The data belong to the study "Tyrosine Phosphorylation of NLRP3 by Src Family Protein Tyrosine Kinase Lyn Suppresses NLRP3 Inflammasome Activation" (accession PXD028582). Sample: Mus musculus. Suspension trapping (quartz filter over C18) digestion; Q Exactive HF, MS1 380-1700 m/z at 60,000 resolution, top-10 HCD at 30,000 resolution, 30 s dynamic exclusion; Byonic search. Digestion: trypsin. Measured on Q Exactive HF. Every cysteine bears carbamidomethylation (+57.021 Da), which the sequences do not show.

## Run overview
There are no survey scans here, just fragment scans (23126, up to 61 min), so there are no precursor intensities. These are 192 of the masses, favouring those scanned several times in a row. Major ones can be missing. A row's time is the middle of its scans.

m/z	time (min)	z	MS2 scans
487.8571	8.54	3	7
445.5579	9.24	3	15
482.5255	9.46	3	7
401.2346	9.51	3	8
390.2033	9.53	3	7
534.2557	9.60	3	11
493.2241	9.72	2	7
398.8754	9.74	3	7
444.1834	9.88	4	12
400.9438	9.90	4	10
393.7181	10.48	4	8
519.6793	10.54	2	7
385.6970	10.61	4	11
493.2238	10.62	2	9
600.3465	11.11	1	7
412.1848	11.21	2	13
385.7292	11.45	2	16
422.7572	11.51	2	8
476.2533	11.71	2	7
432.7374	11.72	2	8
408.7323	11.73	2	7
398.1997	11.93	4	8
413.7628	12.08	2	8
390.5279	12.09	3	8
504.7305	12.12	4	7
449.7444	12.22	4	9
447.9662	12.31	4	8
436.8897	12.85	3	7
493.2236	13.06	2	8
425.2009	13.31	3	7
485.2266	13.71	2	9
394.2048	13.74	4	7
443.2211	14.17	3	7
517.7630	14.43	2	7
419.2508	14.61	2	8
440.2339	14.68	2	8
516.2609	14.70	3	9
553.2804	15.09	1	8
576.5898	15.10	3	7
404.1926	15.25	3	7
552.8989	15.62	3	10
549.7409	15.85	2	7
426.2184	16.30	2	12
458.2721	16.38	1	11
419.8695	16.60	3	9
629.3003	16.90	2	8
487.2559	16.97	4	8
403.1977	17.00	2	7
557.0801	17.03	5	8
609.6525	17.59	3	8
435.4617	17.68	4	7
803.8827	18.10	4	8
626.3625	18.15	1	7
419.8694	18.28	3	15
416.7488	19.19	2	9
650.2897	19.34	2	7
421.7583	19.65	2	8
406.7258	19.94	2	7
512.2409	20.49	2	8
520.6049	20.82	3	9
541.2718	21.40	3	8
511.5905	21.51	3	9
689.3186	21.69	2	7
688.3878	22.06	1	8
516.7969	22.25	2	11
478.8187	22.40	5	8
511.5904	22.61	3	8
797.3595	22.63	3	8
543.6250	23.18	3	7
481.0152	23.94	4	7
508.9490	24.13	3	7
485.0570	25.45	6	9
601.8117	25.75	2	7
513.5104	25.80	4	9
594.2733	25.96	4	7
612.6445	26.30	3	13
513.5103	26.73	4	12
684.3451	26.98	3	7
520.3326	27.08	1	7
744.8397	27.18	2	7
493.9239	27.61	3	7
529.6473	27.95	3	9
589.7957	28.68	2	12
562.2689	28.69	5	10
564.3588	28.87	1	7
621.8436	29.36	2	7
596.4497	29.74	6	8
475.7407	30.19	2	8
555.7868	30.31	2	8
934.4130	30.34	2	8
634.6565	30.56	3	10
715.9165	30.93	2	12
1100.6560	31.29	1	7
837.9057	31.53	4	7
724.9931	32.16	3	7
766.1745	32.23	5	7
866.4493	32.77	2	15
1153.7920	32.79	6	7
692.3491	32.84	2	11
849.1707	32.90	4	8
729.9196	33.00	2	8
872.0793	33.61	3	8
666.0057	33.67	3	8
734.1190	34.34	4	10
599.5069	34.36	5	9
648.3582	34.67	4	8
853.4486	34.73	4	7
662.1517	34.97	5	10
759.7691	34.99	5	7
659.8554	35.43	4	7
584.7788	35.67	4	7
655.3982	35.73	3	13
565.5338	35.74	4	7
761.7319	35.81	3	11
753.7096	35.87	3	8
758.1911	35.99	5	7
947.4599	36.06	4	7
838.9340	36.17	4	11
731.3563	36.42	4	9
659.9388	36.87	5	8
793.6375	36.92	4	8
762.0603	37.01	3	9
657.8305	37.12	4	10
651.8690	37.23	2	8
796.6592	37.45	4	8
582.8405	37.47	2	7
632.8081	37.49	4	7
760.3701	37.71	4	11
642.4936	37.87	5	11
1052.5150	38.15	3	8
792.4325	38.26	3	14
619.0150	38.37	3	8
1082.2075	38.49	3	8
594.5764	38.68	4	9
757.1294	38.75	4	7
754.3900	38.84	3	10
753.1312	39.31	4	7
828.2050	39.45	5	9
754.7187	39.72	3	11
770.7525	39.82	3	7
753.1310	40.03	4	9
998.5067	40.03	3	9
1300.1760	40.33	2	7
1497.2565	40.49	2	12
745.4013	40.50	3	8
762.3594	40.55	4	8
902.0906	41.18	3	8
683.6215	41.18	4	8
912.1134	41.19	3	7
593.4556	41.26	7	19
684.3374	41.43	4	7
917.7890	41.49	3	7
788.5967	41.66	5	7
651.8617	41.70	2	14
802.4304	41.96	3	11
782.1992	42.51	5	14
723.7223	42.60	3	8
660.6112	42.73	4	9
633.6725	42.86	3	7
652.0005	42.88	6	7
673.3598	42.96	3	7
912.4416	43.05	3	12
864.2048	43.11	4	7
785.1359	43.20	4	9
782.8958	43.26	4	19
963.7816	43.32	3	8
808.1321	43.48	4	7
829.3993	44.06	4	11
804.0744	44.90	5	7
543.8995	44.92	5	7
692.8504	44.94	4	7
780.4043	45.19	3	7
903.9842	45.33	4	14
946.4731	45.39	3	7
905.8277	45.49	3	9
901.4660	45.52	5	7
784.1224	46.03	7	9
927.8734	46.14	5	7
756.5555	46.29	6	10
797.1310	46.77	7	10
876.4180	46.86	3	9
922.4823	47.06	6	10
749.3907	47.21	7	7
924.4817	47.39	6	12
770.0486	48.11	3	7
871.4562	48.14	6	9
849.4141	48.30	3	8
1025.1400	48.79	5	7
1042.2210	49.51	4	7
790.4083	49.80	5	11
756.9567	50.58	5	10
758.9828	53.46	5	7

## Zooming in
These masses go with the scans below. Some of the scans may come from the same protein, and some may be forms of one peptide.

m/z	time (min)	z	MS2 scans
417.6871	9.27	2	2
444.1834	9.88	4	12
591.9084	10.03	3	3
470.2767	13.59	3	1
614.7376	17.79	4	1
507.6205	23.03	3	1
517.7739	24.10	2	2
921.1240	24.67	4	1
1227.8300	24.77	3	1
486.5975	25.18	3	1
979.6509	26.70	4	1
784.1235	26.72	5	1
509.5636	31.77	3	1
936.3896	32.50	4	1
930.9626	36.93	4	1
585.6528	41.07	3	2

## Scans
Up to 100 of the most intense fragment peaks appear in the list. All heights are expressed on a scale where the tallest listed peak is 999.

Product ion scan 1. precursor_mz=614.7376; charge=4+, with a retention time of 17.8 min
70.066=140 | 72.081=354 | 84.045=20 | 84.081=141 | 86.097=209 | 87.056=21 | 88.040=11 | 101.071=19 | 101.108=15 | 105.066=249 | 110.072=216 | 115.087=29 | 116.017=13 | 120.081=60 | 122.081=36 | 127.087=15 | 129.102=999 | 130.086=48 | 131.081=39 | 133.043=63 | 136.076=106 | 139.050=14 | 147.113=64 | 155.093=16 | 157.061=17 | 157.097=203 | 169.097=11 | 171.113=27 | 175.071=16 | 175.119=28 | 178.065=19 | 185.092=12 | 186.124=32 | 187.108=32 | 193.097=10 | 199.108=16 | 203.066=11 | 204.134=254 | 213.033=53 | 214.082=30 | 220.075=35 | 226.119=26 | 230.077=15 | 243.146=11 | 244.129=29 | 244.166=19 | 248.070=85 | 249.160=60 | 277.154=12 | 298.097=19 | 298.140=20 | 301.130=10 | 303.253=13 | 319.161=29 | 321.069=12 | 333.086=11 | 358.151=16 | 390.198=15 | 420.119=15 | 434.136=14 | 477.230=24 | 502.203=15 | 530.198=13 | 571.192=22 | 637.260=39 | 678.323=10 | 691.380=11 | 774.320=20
Marked peaks:
147.11 → y1 +K
204.13 → y2 +G
319.16 → y3 +D
390.20 → y4 +A
477.23 → y5 +S
637.26 → y6 +C
774.32 → y7 +H
157.10 → b2 +GV
244.13 → b3 +S
130.09 → y1-NH3
186.12 → y2-H2O
187.11 → y2-NH3
226.12 → b3-H2O
129.10 → a2
220.08 → internal-SC-CO
230.08 → internal-GDG
248.07 → internal-SC
298.10 → internal-HC
301.13 → internal-YH
321.07 → internal-CC
333.09 → internal-CGD
358.15 → internal-GYH
420.12 → internal-SCGD
434.14 → internal-CSAD
70.07 → immonium P
72.08 → immonium V
84.05 → immonium Q-NH3
84.08 → immonium K-NH3
88.04 → immonium D
101.07 → immonium Q
101.11 → immonium K
110.07 → immonium H
120.08 → immonium F
133.04 → immonium C(cam)
136.08 → immonium Y
Candidate: GVSCGDGYHCCPQGFHCSADGK
Estimated probability: 0.90
Other candidates: none in contention

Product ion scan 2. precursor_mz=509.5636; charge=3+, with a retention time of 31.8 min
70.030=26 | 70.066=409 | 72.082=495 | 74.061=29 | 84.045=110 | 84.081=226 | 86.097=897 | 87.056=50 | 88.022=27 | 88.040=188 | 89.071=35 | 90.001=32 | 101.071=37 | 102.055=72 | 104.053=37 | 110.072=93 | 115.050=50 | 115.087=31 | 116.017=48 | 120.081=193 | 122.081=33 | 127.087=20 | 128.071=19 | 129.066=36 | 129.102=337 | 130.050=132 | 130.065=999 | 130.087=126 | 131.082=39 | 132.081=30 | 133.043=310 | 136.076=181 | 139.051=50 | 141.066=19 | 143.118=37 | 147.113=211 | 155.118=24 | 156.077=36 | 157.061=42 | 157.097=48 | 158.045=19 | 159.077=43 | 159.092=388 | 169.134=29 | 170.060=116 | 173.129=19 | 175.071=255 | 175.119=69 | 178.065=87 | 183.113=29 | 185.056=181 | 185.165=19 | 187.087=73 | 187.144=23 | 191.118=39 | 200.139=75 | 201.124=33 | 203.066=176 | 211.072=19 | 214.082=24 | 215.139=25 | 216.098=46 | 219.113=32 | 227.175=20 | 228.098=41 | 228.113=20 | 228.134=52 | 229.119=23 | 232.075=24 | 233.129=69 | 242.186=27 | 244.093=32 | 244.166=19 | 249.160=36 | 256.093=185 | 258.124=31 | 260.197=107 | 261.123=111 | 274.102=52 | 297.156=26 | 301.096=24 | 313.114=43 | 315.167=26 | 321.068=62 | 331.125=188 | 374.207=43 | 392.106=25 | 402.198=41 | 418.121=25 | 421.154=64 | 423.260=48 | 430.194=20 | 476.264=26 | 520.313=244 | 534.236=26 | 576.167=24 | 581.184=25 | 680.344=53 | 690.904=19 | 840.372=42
Marked peaks:
147.11 → y1 +K
74.06 → y1 2+
260.20 → y2 +L
423.26 → y3 +Y
520.31 → y4 +P
680.34 → y5 +C
840.37 → y6 +C
203.07 → b2 +DS
274.10 → b3 +A
331.13 → b4 +G
430.19 → b5 +V
129.10 → y1-H2O
130.09 → y1-NH3
242.19 → y2-H2O
185.06 → b2-H2O
256.09 → b3-H2O
313.11 → b4-H2O
88.04 → a1
175.07 → a2
402.20 → a5
101.07 → internal-AG-CO
129.07 → internal-AG
131.08 → internal-SA-CO
141.07 → internal-SA-H2O
157.10 → internal-GV
159.08 → internal-SA
216.10 → internal-SAG
228.13 → internal-AGV
232.08 → internal-AC
233.13 → internal-PY-CO
258.12 → internal-WA
261.12 → internal-PY
315.17 → internal-SAGV
321.07 → internal-CC
374.21 → internal-PYL
392.11 → internal-ACC
418.12 → internal-CCP
421.15 → internal-CPY
534.24 → internal-CPYL
581.18 → internal-CCPY
70.07 → immonium P
72.08 → immonium V
84.08 → immonium K-NH3
86.10 → immonium L/I
133.04 → immonium C(cam)
136.08 → immonium Y
159.09 → immonium W
Candidate: DSAGVWACCPYLK
Estimated probability: 0.99
Other candidates: none in contention

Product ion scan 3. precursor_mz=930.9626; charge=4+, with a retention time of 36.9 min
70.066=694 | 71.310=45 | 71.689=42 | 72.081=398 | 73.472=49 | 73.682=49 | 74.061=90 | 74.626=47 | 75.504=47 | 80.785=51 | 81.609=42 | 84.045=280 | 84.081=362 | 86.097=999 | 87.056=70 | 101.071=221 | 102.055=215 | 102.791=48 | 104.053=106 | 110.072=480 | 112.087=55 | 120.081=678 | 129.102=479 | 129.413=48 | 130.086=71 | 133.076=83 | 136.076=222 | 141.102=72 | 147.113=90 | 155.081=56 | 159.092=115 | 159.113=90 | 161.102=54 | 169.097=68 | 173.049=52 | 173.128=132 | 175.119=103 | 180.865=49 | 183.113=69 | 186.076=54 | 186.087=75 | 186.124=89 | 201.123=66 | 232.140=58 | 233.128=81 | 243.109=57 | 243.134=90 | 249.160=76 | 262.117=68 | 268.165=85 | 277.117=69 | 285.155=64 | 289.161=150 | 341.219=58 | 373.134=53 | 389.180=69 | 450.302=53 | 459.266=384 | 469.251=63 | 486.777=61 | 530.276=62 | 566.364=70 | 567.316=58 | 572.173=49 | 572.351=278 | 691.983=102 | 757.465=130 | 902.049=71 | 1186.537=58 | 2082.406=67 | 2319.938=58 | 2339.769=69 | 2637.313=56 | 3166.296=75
Marked peaks:
175.12 → y1 +R
232.14 → y2 +G
289.16 → y3 +G
459.27 → y5 +GL
572.35 → y6 +I
757.47 → y8 +GK
486.78 → y11 2+ +SGA
201.12 → b3 2+ +MRL
530.28 → b4 +E
186.09 → internal-GAG
243.11 → internal-GGQ
285.16 → internal-GLGG
341.22 → internal-NLL
373.13 → internal-QED
74.06 → immonium T
84.05 → immonium E-H2O
84.08 → immonium K-NH3
86.10 → immonium L/I
87.06 → immonium N
101.07 → immonium Q
102.06 → immonium E
104.05 → immonium M
110.07 → immonium H
112.09 → immonium R-NH3
120.08 → immonium F
136.08 → immonium Y
Candidate: MRLEKEIETYHNLLEGGQEDFESSGAGKIGLGGR
Estimated probability: 0.90
Other candidates: none in contention

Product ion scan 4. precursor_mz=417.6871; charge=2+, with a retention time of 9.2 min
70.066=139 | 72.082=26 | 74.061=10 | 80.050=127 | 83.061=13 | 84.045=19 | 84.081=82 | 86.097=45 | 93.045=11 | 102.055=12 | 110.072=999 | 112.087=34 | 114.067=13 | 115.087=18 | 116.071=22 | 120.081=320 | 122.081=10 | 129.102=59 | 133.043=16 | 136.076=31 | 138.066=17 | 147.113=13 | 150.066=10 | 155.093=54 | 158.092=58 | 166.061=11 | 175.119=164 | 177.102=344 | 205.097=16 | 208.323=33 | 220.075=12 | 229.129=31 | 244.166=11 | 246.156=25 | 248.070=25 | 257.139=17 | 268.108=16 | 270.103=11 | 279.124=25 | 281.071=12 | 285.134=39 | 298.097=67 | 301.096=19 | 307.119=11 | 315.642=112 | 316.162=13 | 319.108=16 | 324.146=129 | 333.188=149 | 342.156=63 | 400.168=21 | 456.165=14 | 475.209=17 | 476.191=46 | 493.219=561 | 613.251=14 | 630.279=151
Marked peaks:
175.12 → y1 +R
246.16 → y2 +A
333.19 → y3 +S
493.22 → y4 +C
630.28 → y5 +H
315.64 → y5 2+
205.10 → b2 +GF
342.16 → b3 +H
158.09 → y1-NH3
229.13 → y2-NH3
316.16 → y3-NH3
475.21 → y4-H2O
476.19 → y4-NH3
613.25 → y5-NH3
324.15 → b3-H2O
177.10 → a2
220.08 → internal-CS-CO
248.07 → internal-CS
257.14 → internal-FH-CO
270.10 → internal-HC-CO
285.13 → internal-FH
298.10 → internal-HC
301.10 → internal-CSA-H2O
319.11 → internal-CSA
456.17 → internal-HCSA
110.07 → immonium H
112.09 → immonium R-NH3
120.08 → immonium F
133.04 → immonium C(cam)
Candidate: GFHCSAR
Estimated probability: 0.98
Other candidates: none in contention

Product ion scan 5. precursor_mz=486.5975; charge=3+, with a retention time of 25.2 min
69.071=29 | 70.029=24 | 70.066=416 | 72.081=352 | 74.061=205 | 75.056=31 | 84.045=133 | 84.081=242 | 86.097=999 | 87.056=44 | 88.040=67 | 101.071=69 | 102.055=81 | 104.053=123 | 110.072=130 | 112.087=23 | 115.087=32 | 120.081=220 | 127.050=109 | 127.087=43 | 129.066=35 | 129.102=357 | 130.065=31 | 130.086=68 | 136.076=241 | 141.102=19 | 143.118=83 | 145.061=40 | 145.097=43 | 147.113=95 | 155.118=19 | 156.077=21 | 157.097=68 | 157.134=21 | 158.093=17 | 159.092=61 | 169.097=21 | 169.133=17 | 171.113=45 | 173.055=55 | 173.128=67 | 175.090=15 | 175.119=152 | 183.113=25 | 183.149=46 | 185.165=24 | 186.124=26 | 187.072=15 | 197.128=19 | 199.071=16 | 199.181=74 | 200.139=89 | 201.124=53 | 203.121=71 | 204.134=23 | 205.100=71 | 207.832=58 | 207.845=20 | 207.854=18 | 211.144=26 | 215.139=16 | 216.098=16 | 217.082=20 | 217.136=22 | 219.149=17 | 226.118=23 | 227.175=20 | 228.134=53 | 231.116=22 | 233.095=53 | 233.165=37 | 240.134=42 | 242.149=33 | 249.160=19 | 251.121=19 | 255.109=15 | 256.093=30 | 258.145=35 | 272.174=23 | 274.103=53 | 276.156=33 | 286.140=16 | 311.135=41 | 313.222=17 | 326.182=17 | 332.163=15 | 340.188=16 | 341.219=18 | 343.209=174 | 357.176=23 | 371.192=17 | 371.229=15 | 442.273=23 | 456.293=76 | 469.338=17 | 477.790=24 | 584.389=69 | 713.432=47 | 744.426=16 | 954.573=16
Marked peaks:
175.12 → y1 +R
343.21 → y3 +PA
456.29 → y4 +I
584.39 → y5 +K
713.43 → y6 +E
442.27 → y8 2+ +GL
954.57 → y9 +A
477.79 → y9 2+
173.06 → b2 +GD
274.10 → b3 +T
158.09 → y1-NH3
326.18 → y3-NH3
256.09 → b3-H2O
145.06 → a2
228.13 → internal-VAG
242.15 → internal-AGL
332.16 → internal-TMV
341.22 → internal-VAGL
371.19 → internal-AGLE
371.23 → internal-LEK
70.07 → immonium P
72.08 → immonium V
74.06 → immonium T
84.05 → immonium E-H2O
84.08 → immonium K-NH3
86.10 → immonium L/I
88.04 → immonium D
102.06 → immonium E
104.05 → immonium M
112.09 → immonium R-NH3
Candidate: GDTMVAGLEKIPAR
Estimated probability: 0.99
Other candidates: none in contention

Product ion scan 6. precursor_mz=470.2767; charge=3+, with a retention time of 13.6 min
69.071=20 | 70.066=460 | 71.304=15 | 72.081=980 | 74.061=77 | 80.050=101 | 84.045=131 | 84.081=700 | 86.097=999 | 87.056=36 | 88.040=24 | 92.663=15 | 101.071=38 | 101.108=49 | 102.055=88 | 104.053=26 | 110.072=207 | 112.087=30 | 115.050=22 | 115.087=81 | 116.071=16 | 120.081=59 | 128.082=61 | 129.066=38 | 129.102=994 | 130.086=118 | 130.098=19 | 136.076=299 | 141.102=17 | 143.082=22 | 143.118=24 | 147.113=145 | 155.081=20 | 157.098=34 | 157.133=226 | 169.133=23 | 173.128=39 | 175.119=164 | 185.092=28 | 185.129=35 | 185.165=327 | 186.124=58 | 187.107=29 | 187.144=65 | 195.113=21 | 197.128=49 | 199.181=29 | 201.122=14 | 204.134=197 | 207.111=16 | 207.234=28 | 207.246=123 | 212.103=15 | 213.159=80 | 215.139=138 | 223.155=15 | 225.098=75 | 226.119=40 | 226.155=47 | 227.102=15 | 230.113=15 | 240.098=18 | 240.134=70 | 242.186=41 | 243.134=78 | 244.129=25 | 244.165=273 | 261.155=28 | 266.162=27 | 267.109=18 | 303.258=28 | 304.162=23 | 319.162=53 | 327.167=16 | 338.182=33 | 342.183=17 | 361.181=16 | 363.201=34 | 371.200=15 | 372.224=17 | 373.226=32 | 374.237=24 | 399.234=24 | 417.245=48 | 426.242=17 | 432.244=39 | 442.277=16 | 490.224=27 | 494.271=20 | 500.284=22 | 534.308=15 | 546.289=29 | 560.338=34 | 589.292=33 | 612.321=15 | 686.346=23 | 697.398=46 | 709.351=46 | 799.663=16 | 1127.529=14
Marked peaks:
147.11 → y1 +K
74.06 → y1 2+
204.13 → y2 +G
319.16 → y3 +D
432.24 → y4 +L
560.34 → y5 +K
697.40 → y6 +H
534.31 → y9 2+ +LKE
213.16 → b2 +VL
129.10 → y1-H2O
130.09 → y1-NH3
186.12 → y2-H2O
187.11 → y2-NH3
185.17 → a2
494.27 → internal-HKLD
72.08 → immonium V
84.05 → immonium E-H2O
84.08 → immonium K-NH3
86.10 → immonium L/I
88.04 → immonium D
101.11 → immonium K
102.06 → immonium E
110.07 → immonium H
Candidate: VLELKEHKLDGK
Estimated probability: 0.99
Other candidates: none in contention

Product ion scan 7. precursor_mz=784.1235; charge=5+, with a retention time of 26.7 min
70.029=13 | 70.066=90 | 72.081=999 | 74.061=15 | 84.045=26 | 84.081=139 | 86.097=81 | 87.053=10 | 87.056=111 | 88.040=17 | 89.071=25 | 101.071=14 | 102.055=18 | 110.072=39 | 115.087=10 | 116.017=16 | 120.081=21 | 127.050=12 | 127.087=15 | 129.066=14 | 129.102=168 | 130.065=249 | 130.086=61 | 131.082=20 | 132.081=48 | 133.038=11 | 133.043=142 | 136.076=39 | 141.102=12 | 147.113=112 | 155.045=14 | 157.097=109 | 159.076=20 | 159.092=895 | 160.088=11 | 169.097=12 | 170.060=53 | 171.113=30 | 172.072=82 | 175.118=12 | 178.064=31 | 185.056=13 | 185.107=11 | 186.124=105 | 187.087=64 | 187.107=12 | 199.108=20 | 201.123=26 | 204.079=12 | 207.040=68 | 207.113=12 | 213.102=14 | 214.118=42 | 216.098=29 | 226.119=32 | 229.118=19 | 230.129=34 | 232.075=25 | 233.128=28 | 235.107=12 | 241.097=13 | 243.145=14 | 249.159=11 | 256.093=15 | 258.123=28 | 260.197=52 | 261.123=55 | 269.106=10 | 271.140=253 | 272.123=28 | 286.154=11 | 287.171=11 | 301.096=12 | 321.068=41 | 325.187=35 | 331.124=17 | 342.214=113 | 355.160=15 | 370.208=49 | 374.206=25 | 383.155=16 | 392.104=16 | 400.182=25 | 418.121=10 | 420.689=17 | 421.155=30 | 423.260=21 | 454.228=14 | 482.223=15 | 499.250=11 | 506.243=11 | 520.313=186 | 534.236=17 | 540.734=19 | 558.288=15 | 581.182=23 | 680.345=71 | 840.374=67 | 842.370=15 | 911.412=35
Marked peaks:
147.11 → y1 +K
74.06 → y1 2+
260.20 → y2 +L
423.26 → y3 +Y
520.31 → y4 +P
680.35 → y5 +C
840.37 → y6 +C
420.69 → y6 2+
911.41 → y7 +A
157.10 → b2 +VG
271.14 → b3 +N
370.21 → b4 +V
499.25 → b5 +E
130.09 → y1-NH3
540.73 → y8-NH3 2+
482.22 → b5-NH3
129.10 → a2
243.15 → a3
342.21 → a4
129.07 → internal-AG
131.08 → internal-SA-CO
159.08 → internal-SA
172.07 → internal-GN
186.12 → internal-NV-CO
201.12 → internal-VE-CO
204.08 → internal-AC-CO
214.12 → internal-NV
216.10 → internal-SAG
229.12 → internal-VE
230.13 → internal-WA-CO
232.08 → internal-AC
233.13 → internal-PY-CO
258.12 → internal-WA
261.12 → internal-PY
286.15 → internal-VW
321.07 → internal-CC
331.12 → internal-DSAG
374.21 → internal-PYL
392.10 → internal-ACC
400.18 → internal-GNVE
418.12 → internal-CCP
421.16 → internal-CPY
534.24 → internal-CPYL
581.18 → internal-CCPY
70.07 → immonium P
72.08 → immonium V
84.05 → immonium E-H2O
84.08 → immonium K-NH3
86.10 → immonium L/I
87.06 → immonium N
88.04 → immonium D
101.07 → immonium Q
102.06 → immonium E
110.07 → immonium H
120.08 → immonium F
133.04 → immonium C(cam)
136.08 → immonium Y
159.09 → immonium W
Candidate: VGNVECGEGHFCHDNQTCCKDSAGVWACCPYLK as its M+1 isotope
Estimated probability: 0.90
Other candidates: none in contention

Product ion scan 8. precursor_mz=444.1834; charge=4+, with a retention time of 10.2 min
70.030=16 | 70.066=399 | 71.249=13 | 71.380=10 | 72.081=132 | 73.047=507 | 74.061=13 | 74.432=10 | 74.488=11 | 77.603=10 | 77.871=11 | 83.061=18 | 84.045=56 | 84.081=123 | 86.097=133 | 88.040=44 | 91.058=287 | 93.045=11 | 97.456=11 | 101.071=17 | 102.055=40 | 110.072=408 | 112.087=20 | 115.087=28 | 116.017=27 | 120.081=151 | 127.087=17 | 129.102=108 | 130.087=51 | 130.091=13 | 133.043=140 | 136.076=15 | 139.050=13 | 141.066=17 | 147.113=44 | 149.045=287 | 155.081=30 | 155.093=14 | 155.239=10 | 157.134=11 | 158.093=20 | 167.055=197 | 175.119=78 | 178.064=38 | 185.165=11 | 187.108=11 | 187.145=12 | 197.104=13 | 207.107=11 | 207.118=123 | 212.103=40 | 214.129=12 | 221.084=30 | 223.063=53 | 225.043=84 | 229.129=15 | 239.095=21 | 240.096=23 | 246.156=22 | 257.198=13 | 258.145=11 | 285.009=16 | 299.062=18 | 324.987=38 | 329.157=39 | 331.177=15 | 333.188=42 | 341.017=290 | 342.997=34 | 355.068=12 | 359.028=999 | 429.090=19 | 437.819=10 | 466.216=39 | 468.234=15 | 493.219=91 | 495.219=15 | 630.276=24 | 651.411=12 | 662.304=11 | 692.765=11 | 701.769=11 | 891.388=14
Against scan 4, this peptide measures about 939.34 Da heavier. Recurring here: that scan's y1, y2, y3, y4 and y5.
Marked peaks:
175.12 → y1 +R
246.16 → y2 +A
333.19 → y3 +S
493.22 → y4 +C
630.28 → y5 +H
891.39 → y8 +GGF
329.16 → b3 +DGR
466.22 → b4 +H
158.09 → y1-NH3
229.13 → y2-NH3
88.04 → a1
212.10 → internal-PGG
70.07 → immonium P
110.07 → immonium H
112.09 → immonium R-NH3
120.08 → immonium F
133.04 → immonium C(cam)
Candidate: DGRHCCPGGFHCSAR
Estimated probability: 0.99
Other candidates: none in contention

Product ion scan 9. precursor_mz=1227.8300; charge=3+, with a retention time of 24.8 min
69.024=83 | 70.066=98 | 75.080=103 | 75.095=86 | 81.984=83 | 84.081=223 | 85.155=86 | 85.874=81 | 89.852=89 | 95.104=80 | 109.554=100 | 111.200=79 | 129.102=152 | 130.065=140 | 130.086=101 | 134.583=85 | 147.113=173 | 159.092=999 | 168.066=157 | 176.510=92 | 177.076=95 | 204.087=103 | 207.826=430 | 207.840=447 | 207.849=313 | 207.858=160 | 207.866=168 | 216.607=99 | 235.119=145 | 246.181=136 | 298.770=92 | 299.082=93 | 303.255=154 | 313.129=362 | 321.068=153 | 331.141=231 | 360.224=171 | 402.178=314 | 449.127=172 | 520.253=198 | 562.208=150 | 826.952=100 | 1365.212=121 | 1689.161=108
Marked peaks:
147.11 → y1 +K
246.18 → y2 +V
360.22 → y3 +N
520.25 → y4 +C
331.14 → b3 +GSW
402.18 → b4 +A
562.21 → b5 +C
129.10 → y1-H2O
130.09 → y1-NH3
313.13 → b3-H2O
449.13 → internal-CCQ
70.07 → immonium P
84.08 → immonium K-NH3
159.09 → immonium W
Candidate: GSWACCQLPHAVCCEDRQHCCPAGYTCNVK
Estimated probability: 0.60
Other candidates: none in contention

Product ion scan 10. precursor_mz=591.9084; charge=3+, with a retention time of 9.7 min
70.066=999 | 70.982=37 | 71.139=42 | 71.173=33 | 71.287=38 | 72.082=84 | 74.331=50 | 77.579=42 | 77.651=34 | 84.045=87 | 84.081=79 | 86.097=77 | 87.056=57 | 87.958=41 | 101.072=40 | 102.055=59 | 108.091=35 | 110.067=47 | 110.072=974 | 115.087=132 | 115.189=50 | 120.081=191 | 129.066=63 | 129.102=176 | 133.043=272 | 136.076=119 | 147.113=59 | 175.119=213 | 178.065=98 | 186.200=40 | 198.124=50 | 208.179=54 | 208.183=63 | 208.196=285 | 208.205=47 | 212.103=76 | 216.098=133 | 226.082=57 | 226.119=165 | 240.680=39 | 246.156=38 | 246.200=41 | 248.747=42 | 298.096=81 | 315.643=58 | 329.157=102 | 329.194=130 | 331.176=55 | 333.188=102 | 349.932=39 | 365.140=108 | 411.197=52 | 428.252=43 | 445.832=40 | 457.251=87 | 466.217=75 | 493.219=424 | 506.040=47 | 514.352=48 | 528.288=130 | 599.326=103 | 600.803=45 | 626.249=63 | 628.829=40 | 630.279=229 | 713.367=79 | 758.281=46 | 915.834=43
Same neutral mass as scan 8, in a different charge state and at about the same time. Recurring here: that scan's b3, b4, y1, y2, y3, y4 and y5.
Marked peaks:
175.12 → y1 +R
246.16 → y2 +A
333.19 → y3 +S
493.22 → y4 +C
630.28 → y5 +H
315.64 → y5 2+
329.16 → b3 +DGR
466.22 → b4 +H
626.25 → b5 +C
212.10 → internal-PGG
298.10 → internal-HC
70.07 → immonium P
110.07 → immonium H
120.08 → immonium F
133.04 → immonium C(cam)
Candidate: DGRHCCPGGFHCSAR
Estimated probability: 0.99
Other candidates: none in contention
Likely interfering peptide: NEPQNAAGAPGR, 2+, precursor 591.29. Ions: y3 329.19, y5 457.25, y6 528.29, y7 599.33, y8 713.37

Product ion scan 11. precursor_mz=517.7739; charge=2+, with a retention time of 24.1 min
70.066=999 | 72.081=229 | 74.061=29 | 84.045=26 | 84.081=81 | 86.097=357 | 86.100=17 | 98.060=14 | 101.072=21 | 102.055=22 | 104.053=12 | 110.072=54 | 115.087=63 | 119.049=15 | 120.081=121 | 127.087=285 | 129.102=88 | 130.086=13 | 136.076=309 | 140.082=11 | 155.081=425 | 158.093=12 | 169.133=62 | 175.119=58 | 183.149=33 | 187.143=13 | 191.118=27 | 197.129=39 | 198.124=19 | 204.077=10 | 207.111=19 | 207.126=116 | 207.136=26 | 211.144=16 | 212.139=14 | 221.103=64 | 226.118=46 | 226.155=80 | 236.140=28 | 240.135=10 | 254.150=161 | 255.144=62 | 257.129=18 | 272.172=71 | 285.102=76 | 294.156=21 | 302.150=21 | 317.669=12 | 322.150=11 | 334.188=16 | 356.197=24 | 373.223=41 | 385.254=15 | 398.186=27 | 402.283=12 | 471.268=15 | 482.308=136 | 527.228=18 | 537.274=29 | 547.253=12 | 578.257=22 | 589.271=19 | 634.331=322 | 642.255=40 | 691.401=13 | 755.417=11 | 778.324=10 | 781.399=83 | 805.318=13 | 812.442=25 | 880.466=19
Marked peaks: none
Candidate: unidentified

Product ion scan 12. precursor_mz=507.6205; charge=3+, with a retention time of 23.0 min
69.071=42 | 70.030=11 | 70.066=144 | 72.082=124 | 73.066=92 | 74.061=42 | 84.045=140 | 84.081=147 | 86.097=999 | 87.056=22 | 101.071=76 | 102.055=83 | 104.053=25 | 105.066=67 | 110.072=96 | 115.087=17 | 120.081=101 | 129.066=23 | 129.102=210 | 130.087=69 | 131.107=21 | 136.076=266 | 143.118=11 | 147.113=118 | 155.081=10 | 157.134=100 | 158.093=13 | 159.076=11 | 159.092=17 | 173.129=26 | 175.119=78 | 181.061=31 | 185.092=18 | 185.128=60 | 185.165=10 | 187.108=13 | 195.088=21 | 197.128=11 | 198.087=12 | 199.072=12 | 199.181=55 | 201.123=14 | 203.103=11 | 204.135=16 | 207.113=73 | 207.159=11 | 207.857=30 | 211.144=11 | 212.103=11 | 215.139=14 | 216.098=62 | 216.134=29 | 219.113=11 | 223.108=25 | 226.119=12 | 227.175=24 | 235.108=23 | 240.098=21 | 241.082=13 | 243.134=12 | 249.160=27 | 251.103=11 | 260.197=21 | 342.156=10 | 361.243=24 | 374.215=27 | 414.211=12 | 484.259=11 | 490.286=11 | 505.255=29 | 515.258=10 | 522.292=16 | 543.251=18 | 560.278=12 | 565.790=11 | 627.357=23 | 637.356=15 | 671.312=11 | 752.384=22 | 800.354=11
Marked peaks:
147.11 → y1 +K
74.06 → y1 2+
260.20 → y2 +L
204.14 → y3 2+ +F
522.29 → y4 +D
216.13 → b2 +KS
129.10 → y1-H2O
130.09 → y1-NH3
223.11 → internal-SY-CO
251.10 → internal-SY
84.05 → immonium E-H2O
84.08 → immonium K-NH3
86.10 → immonium L/I
102.06 → immonium E
110.07 → immonium H
120.08 → immonium F
136.08 → immonium Y
Candidate: KSYEKIHLDFLK
Estimated probability: 0.90
Other candidates: none in contention

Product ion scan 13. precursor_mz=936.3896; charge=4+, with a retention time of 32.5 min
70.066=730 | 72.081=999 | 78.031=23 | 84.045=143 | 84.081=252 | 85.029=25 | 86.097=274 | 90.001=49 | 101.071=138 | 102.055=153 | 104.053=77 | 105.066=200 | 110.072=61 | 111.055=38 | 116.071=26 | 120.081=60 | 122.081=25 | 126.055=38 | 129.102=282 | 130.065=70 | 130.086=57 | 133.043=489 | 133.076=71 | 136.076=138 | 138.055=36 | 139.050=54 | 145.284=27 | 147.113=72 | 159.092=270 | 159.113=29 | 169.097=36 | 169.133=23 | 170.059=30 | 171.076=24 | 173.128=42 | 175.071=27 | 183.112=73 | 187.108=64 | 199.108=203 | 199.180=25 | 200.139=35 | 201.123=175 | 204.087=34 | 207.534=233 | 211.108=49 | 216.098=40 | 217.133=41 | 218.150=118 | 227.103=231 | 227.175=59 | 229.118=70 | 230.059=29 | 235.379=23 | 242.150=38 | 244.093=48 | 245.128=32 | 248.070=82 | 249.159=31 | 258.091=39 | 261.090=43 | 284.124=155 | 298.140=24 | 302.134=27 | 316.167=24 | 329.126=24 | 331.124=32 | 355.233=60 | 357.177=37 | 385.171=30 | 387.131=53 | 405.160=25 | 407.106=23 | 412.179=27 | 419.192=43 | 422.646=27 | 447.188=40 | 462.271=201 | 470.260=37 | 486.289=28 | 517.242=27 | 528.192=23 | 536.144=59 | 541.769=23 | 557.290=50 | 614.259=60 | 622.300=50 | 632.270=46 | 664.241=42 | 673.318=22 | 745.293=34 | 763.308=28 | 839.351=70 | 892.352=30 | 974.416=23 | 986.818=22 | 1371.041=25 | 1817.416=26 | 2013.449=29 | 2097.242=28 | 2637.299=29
Marked peaks:
147.11 → y1 +K
218.15 → y2 +A
183.11 → y3 2+ +F
462.27 → y4 +P
622.30 → y5 +C
839.35 → y7 +GC
229.12 → b2 +EV
517.24 → b4 +KC
632.27 → b5 +D
763.31 → b6 +M
892.35 → b7 +E
129.10 → y1-H2O
130.09 → y1-NH3
200.14 → y2-H2O
211.11 → b2-H2O
614.26 → b5-H2O
745.29 → b6-H2O
102.06 → a1
201.12 → a2
159.11 → internal-VS-CO
169.10 → internal-VS-H2O
187.11 → internal-VS
199.11 → internal-PE-CO
216.10 → internal-NT
217.13 → internal-PF-CO
227.10 → internal-PE
230.06 → internal-SC-H2O
245.13 → internal-PF
248.07 → internal-SC
258.09 → internal-CP
261.09 → internal-ME
284.12 → internal-PEG
316.17 → internal-PFA
387.13 → internal-CPE
405.16 → internal-CPF
407.11 → internal-CDM
447.19 → internal-MEVS
536.14 → internal-CDME
70.07 → immonium P
72.08 → immonium V
84.05 → immonium E-H2O
84.08 → immonium K-NH3
86.10 → immonium L/I
104.05 → immonium M
120.08 → immonium F
133.04 → immonium C(cam)
136.08 → immonium Y
159.09 → immonium W
Candidate: EVKCDMEVSCPEGYTCCRLNTGAWGCCPFAK
Estimated probability: 0.90
Other candidates: none in contention

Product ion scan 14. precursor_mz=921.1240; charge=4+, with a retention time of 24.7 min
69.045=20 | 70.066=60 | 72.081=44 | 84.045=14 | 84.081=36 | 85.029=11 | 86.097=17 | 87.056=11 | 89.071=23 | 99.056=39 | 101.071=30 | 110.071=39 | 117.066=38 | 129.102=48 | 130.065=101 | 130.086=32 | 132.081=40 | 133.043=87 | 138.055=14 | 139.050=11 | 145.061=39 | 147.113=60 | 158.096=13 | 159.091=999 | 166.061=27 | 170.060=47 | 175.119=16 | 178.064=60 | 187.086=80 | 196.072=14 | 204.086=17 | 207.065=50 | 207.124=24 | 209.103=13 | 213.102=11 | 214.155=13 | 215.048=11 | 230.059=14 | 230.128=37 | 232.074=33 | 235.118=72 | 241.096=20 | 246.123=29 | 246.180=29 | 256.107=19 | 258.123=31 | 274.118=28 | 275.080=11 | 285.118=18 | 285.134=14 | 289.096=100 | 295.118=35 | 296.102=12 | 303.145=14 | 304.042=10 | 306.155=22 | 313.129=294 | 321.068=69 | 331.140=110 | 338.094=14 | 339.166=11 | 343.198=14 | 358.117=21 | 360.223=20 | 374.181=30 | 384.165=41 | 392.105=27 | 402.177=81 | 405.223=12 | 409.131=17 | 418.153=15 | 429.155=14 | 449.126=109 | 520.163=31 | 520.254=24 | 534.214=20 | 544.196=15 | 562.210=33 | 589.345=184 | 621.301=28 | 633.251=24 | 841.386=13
Marked peaks:
147.11 → y1 +K
246.18 → y2 +V
360.22 → y3 +N
520.25 → y4 +C
621.30 → y5 +T
841.39 → y7 +GY
145.06 → b2 +GS
331.14 → b3 +W
402.18 → b4 +A
562.21 → b5 +C
129.10 → y1-H2O
130.09 → y1-NH3
343.20 → y3-NH3
313.13 → b3-H2O
384.17 → b4-H2O
544.20 → b5-H2O
117.07 → a2
303.15 → a3
374.18 → a4
534.21 → a5
207.12 → internal-PH-CO
209.10 → internal-HA
230.13 → internal-WA-CO
232.07 → internal-AC
235.12 → internal-PH
246.12 → internal-SW-CO
256.11 → internal-SW-H2O
258.12 → internal-WA
274.12 → internal-SW
275.08 → internal-CN
289.10 → internal-CQ
306.16 → internal-PHA
321.07 → internal-CC
392.11 → internal-ACC
405.22 → internal-PHAV
418.15 → internal-WAC
449.13 → internal-CCQ
520.16 → internal-ACCQ
70.07 → immonium P
72.08 → immonium V
84.05 → immonium E-H2O
84.08 → immonium K-NH3
86.10 → immonium L/I
87.06 → immonium N
101.07 → immonium Q
110.07 → immonium H
133.04 → immonium C(cam)
159.09 → immonium W
Candidate: GSWACCQLPHAVCCEDRQHCCPAGYTCNVK
Estimated probability: 0.90
Other candidates: none in contention

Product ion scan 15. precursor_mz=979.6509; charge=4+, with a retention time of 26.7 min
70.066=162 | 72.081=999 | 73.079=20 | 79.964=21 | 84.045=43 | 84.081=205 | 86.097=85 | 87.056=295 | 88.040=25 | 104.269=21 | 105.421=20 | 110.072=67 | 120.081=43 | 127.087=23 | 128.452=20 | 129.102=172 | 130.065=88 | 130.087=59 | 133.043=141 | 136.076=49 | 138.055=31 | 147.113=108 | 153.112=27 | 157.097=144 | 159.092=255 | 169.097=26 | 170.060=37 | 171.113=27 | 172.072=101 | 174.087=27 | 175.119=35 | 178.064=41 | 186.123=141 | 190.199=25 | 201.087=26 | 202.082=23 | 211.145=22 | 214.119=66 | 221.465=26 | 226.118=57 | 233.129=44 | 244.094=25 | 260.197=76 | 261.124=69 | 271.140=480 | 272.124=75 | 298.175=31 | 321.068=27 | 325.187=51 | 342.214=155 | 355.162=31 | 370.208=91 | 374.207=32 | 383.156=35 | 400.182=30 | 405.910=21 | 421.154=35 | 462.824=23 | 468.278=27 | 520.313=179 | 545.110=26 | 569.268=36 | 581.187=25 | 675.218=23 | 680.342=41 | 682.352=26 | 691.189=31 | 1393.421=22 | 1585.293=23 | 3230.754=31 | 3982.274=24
Compared with scan 2, this peptide measures about 2388.91 Da heavier. Recurring here: scan 2's y1, y2, y4 and y5.
Marked peaks:
147.11 → y1 +K
260.20 → y2 +L
520.31 → y4 +PY
680.34 → y5 +C
157.10 → b2 +VG
271.14 → b3 +N
370.21 → b4 +V
130.09 → y1-NH3
129.10 → a2
342.21 → a4
172.07 → internal-GN
186.12 → internal-NV-CO
214.12 → internal-NV
233.13 → internal-PY-CO
244.09 → internal-GEG
261.12 → internal-PY
321.07 → internal-CC
374.21 → internal-PYL
400.18 → internal-GNVE
421.15 → internal-CPY
581.19 → internal-CCPY
70.07 → immonium P
72.08 → immonium V
84.05 → immonium E-H2O
84.08 → immonium K-NH3
86.10 → immonium L/I
87.06 → immonium N
88.04 → immonium D
110.07 → immonium H
120.08 → immonium F
133.04 → immonium C(cam)
136.08 → immonium Y
159.09 → immonium W
Candidate: VGNVECGEGHFCHDNQTCCKDSAGVWACCPYLK
Estimated probability: 0.60
Other candidates: none in contention

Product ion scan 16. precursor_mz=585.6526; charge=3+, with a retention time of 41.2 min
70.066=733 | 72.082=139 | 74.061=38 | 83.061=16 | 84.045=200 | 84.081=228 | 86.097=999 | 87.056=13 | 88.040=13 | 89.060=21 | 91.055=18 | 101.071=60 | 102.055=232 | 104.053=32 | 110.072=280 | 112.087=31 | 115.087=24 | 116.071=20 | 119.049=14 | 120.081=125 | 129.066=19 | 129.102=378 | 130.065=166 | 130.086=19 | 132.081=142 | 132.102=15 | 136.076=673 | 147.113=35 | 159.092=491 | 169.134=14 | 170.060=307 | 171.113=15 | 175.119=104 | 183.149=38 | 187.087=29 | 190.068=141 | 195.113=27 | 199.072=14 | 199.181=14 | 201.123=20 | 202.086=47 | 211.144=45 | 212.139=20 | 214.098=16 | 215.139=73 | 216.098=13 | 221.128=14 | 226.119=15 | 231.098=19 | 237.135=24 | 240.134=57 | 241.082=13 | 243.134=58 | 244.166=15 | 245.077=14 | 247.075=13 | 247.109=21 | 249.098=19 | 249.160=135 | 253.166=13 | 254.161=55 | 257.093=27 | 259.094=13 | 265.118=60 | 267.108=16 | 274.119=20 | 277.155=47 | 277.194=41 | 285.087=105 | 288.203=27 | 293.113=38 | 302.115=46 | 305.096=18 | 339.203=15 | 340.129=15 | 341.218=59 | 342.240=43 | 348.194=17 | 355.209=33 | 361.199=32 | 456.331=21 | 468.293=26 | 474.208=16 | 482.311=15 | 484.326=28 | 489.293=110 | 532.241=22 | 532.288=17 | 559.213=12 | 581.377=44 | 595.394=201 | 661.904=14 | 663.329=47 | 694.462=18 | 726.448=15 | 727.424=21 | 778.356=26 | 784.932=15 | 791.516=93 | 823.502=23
Marked peaks:
132.10 → y1 +L
342.24 → y3 +PL
595.39 → y5 +PR
694.46 → y6 +V
791.52 → y7 +P
661.90 → y11 2+
727.42 → y12 2+ +M
784.93 → y13 2+ +D
302.12 → b2 +WD
474.21 → b7-NH3 2+
274.12 → a2
532.29 → internal-FLRD
70.07 → immonium P
72.08 → immonium V
86.10 → immonium L/I
88.04 → immonium D
104.05 → immonium M
112.09 → immonium R-NH3
120.08 → immonium F
159.09 → immonium W
Candidate: WDMFLRDPVPRPLL
Estimated probability: 0.99
Other candidates: none in contention

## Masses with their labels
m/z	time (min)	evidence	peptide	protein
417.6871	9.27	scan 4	GFHCSAR	Grn
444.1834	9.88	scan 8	DGRHCCPGGFHCSAR	Grn
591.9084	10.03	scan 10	DGRHCCPGGFHCSAR	Grn
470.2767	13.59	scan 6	VLELKEHKLDGK	Hnrnpdl
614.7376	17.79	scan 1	GVSCGDGYHCCPQGFHCSADGK	Grn
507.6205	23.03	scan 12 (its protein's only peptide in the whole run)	KSYEKIHLDFLK	Pdgfra (rests on one peptide)
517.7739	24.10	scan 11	unassigned	-
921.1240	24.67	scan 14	GSWACCQLPHAVCCEDRQHCCPAGYTCNVK	Grn
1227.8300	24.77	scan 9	GSWACCQLPHAVCCEDRQHCCPAGYTCNVK (uncertain)	Grn, if the peptide is right
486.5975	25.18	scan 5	GDTMVAGLEKIPAR	Grn
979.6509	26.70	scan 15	VGNVECGEGHFCHDNQTCCKDSAGVWACCPYLK (uncertain)	Grn, if the peptide is right
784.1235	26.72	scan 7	VGNVECGEGHFCHDNQTCCKDSAGVWACCPYLK as its M+1 isotope	Grn
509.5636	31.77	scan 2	DSAGVWACCPYLK	Grn
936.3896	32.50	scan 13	EVKCDMEVSCPEGYTCCRLNTGAWGCCPFAK	Grn
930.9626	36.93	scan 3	MRLEKEIETYHNLLEGGQEDFESSGAGKIGLGGR	KRT9 of Homo sapiens (or a close relative), a contaminant
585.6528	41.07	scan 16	WDMFLRDPVPRPLL	Grn

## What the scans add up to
- Scans 1, 2, 4, 5, 7, 8, 10, 13, 14 and 16: 9 peptides of Progranulin (Grn, P28798). These scans cover residues 89-110, 279-309, 417-430, 460-489, 512-544, 550-564 and 576-589 of its 589 residues. Scans 9 and 15 may belong here too.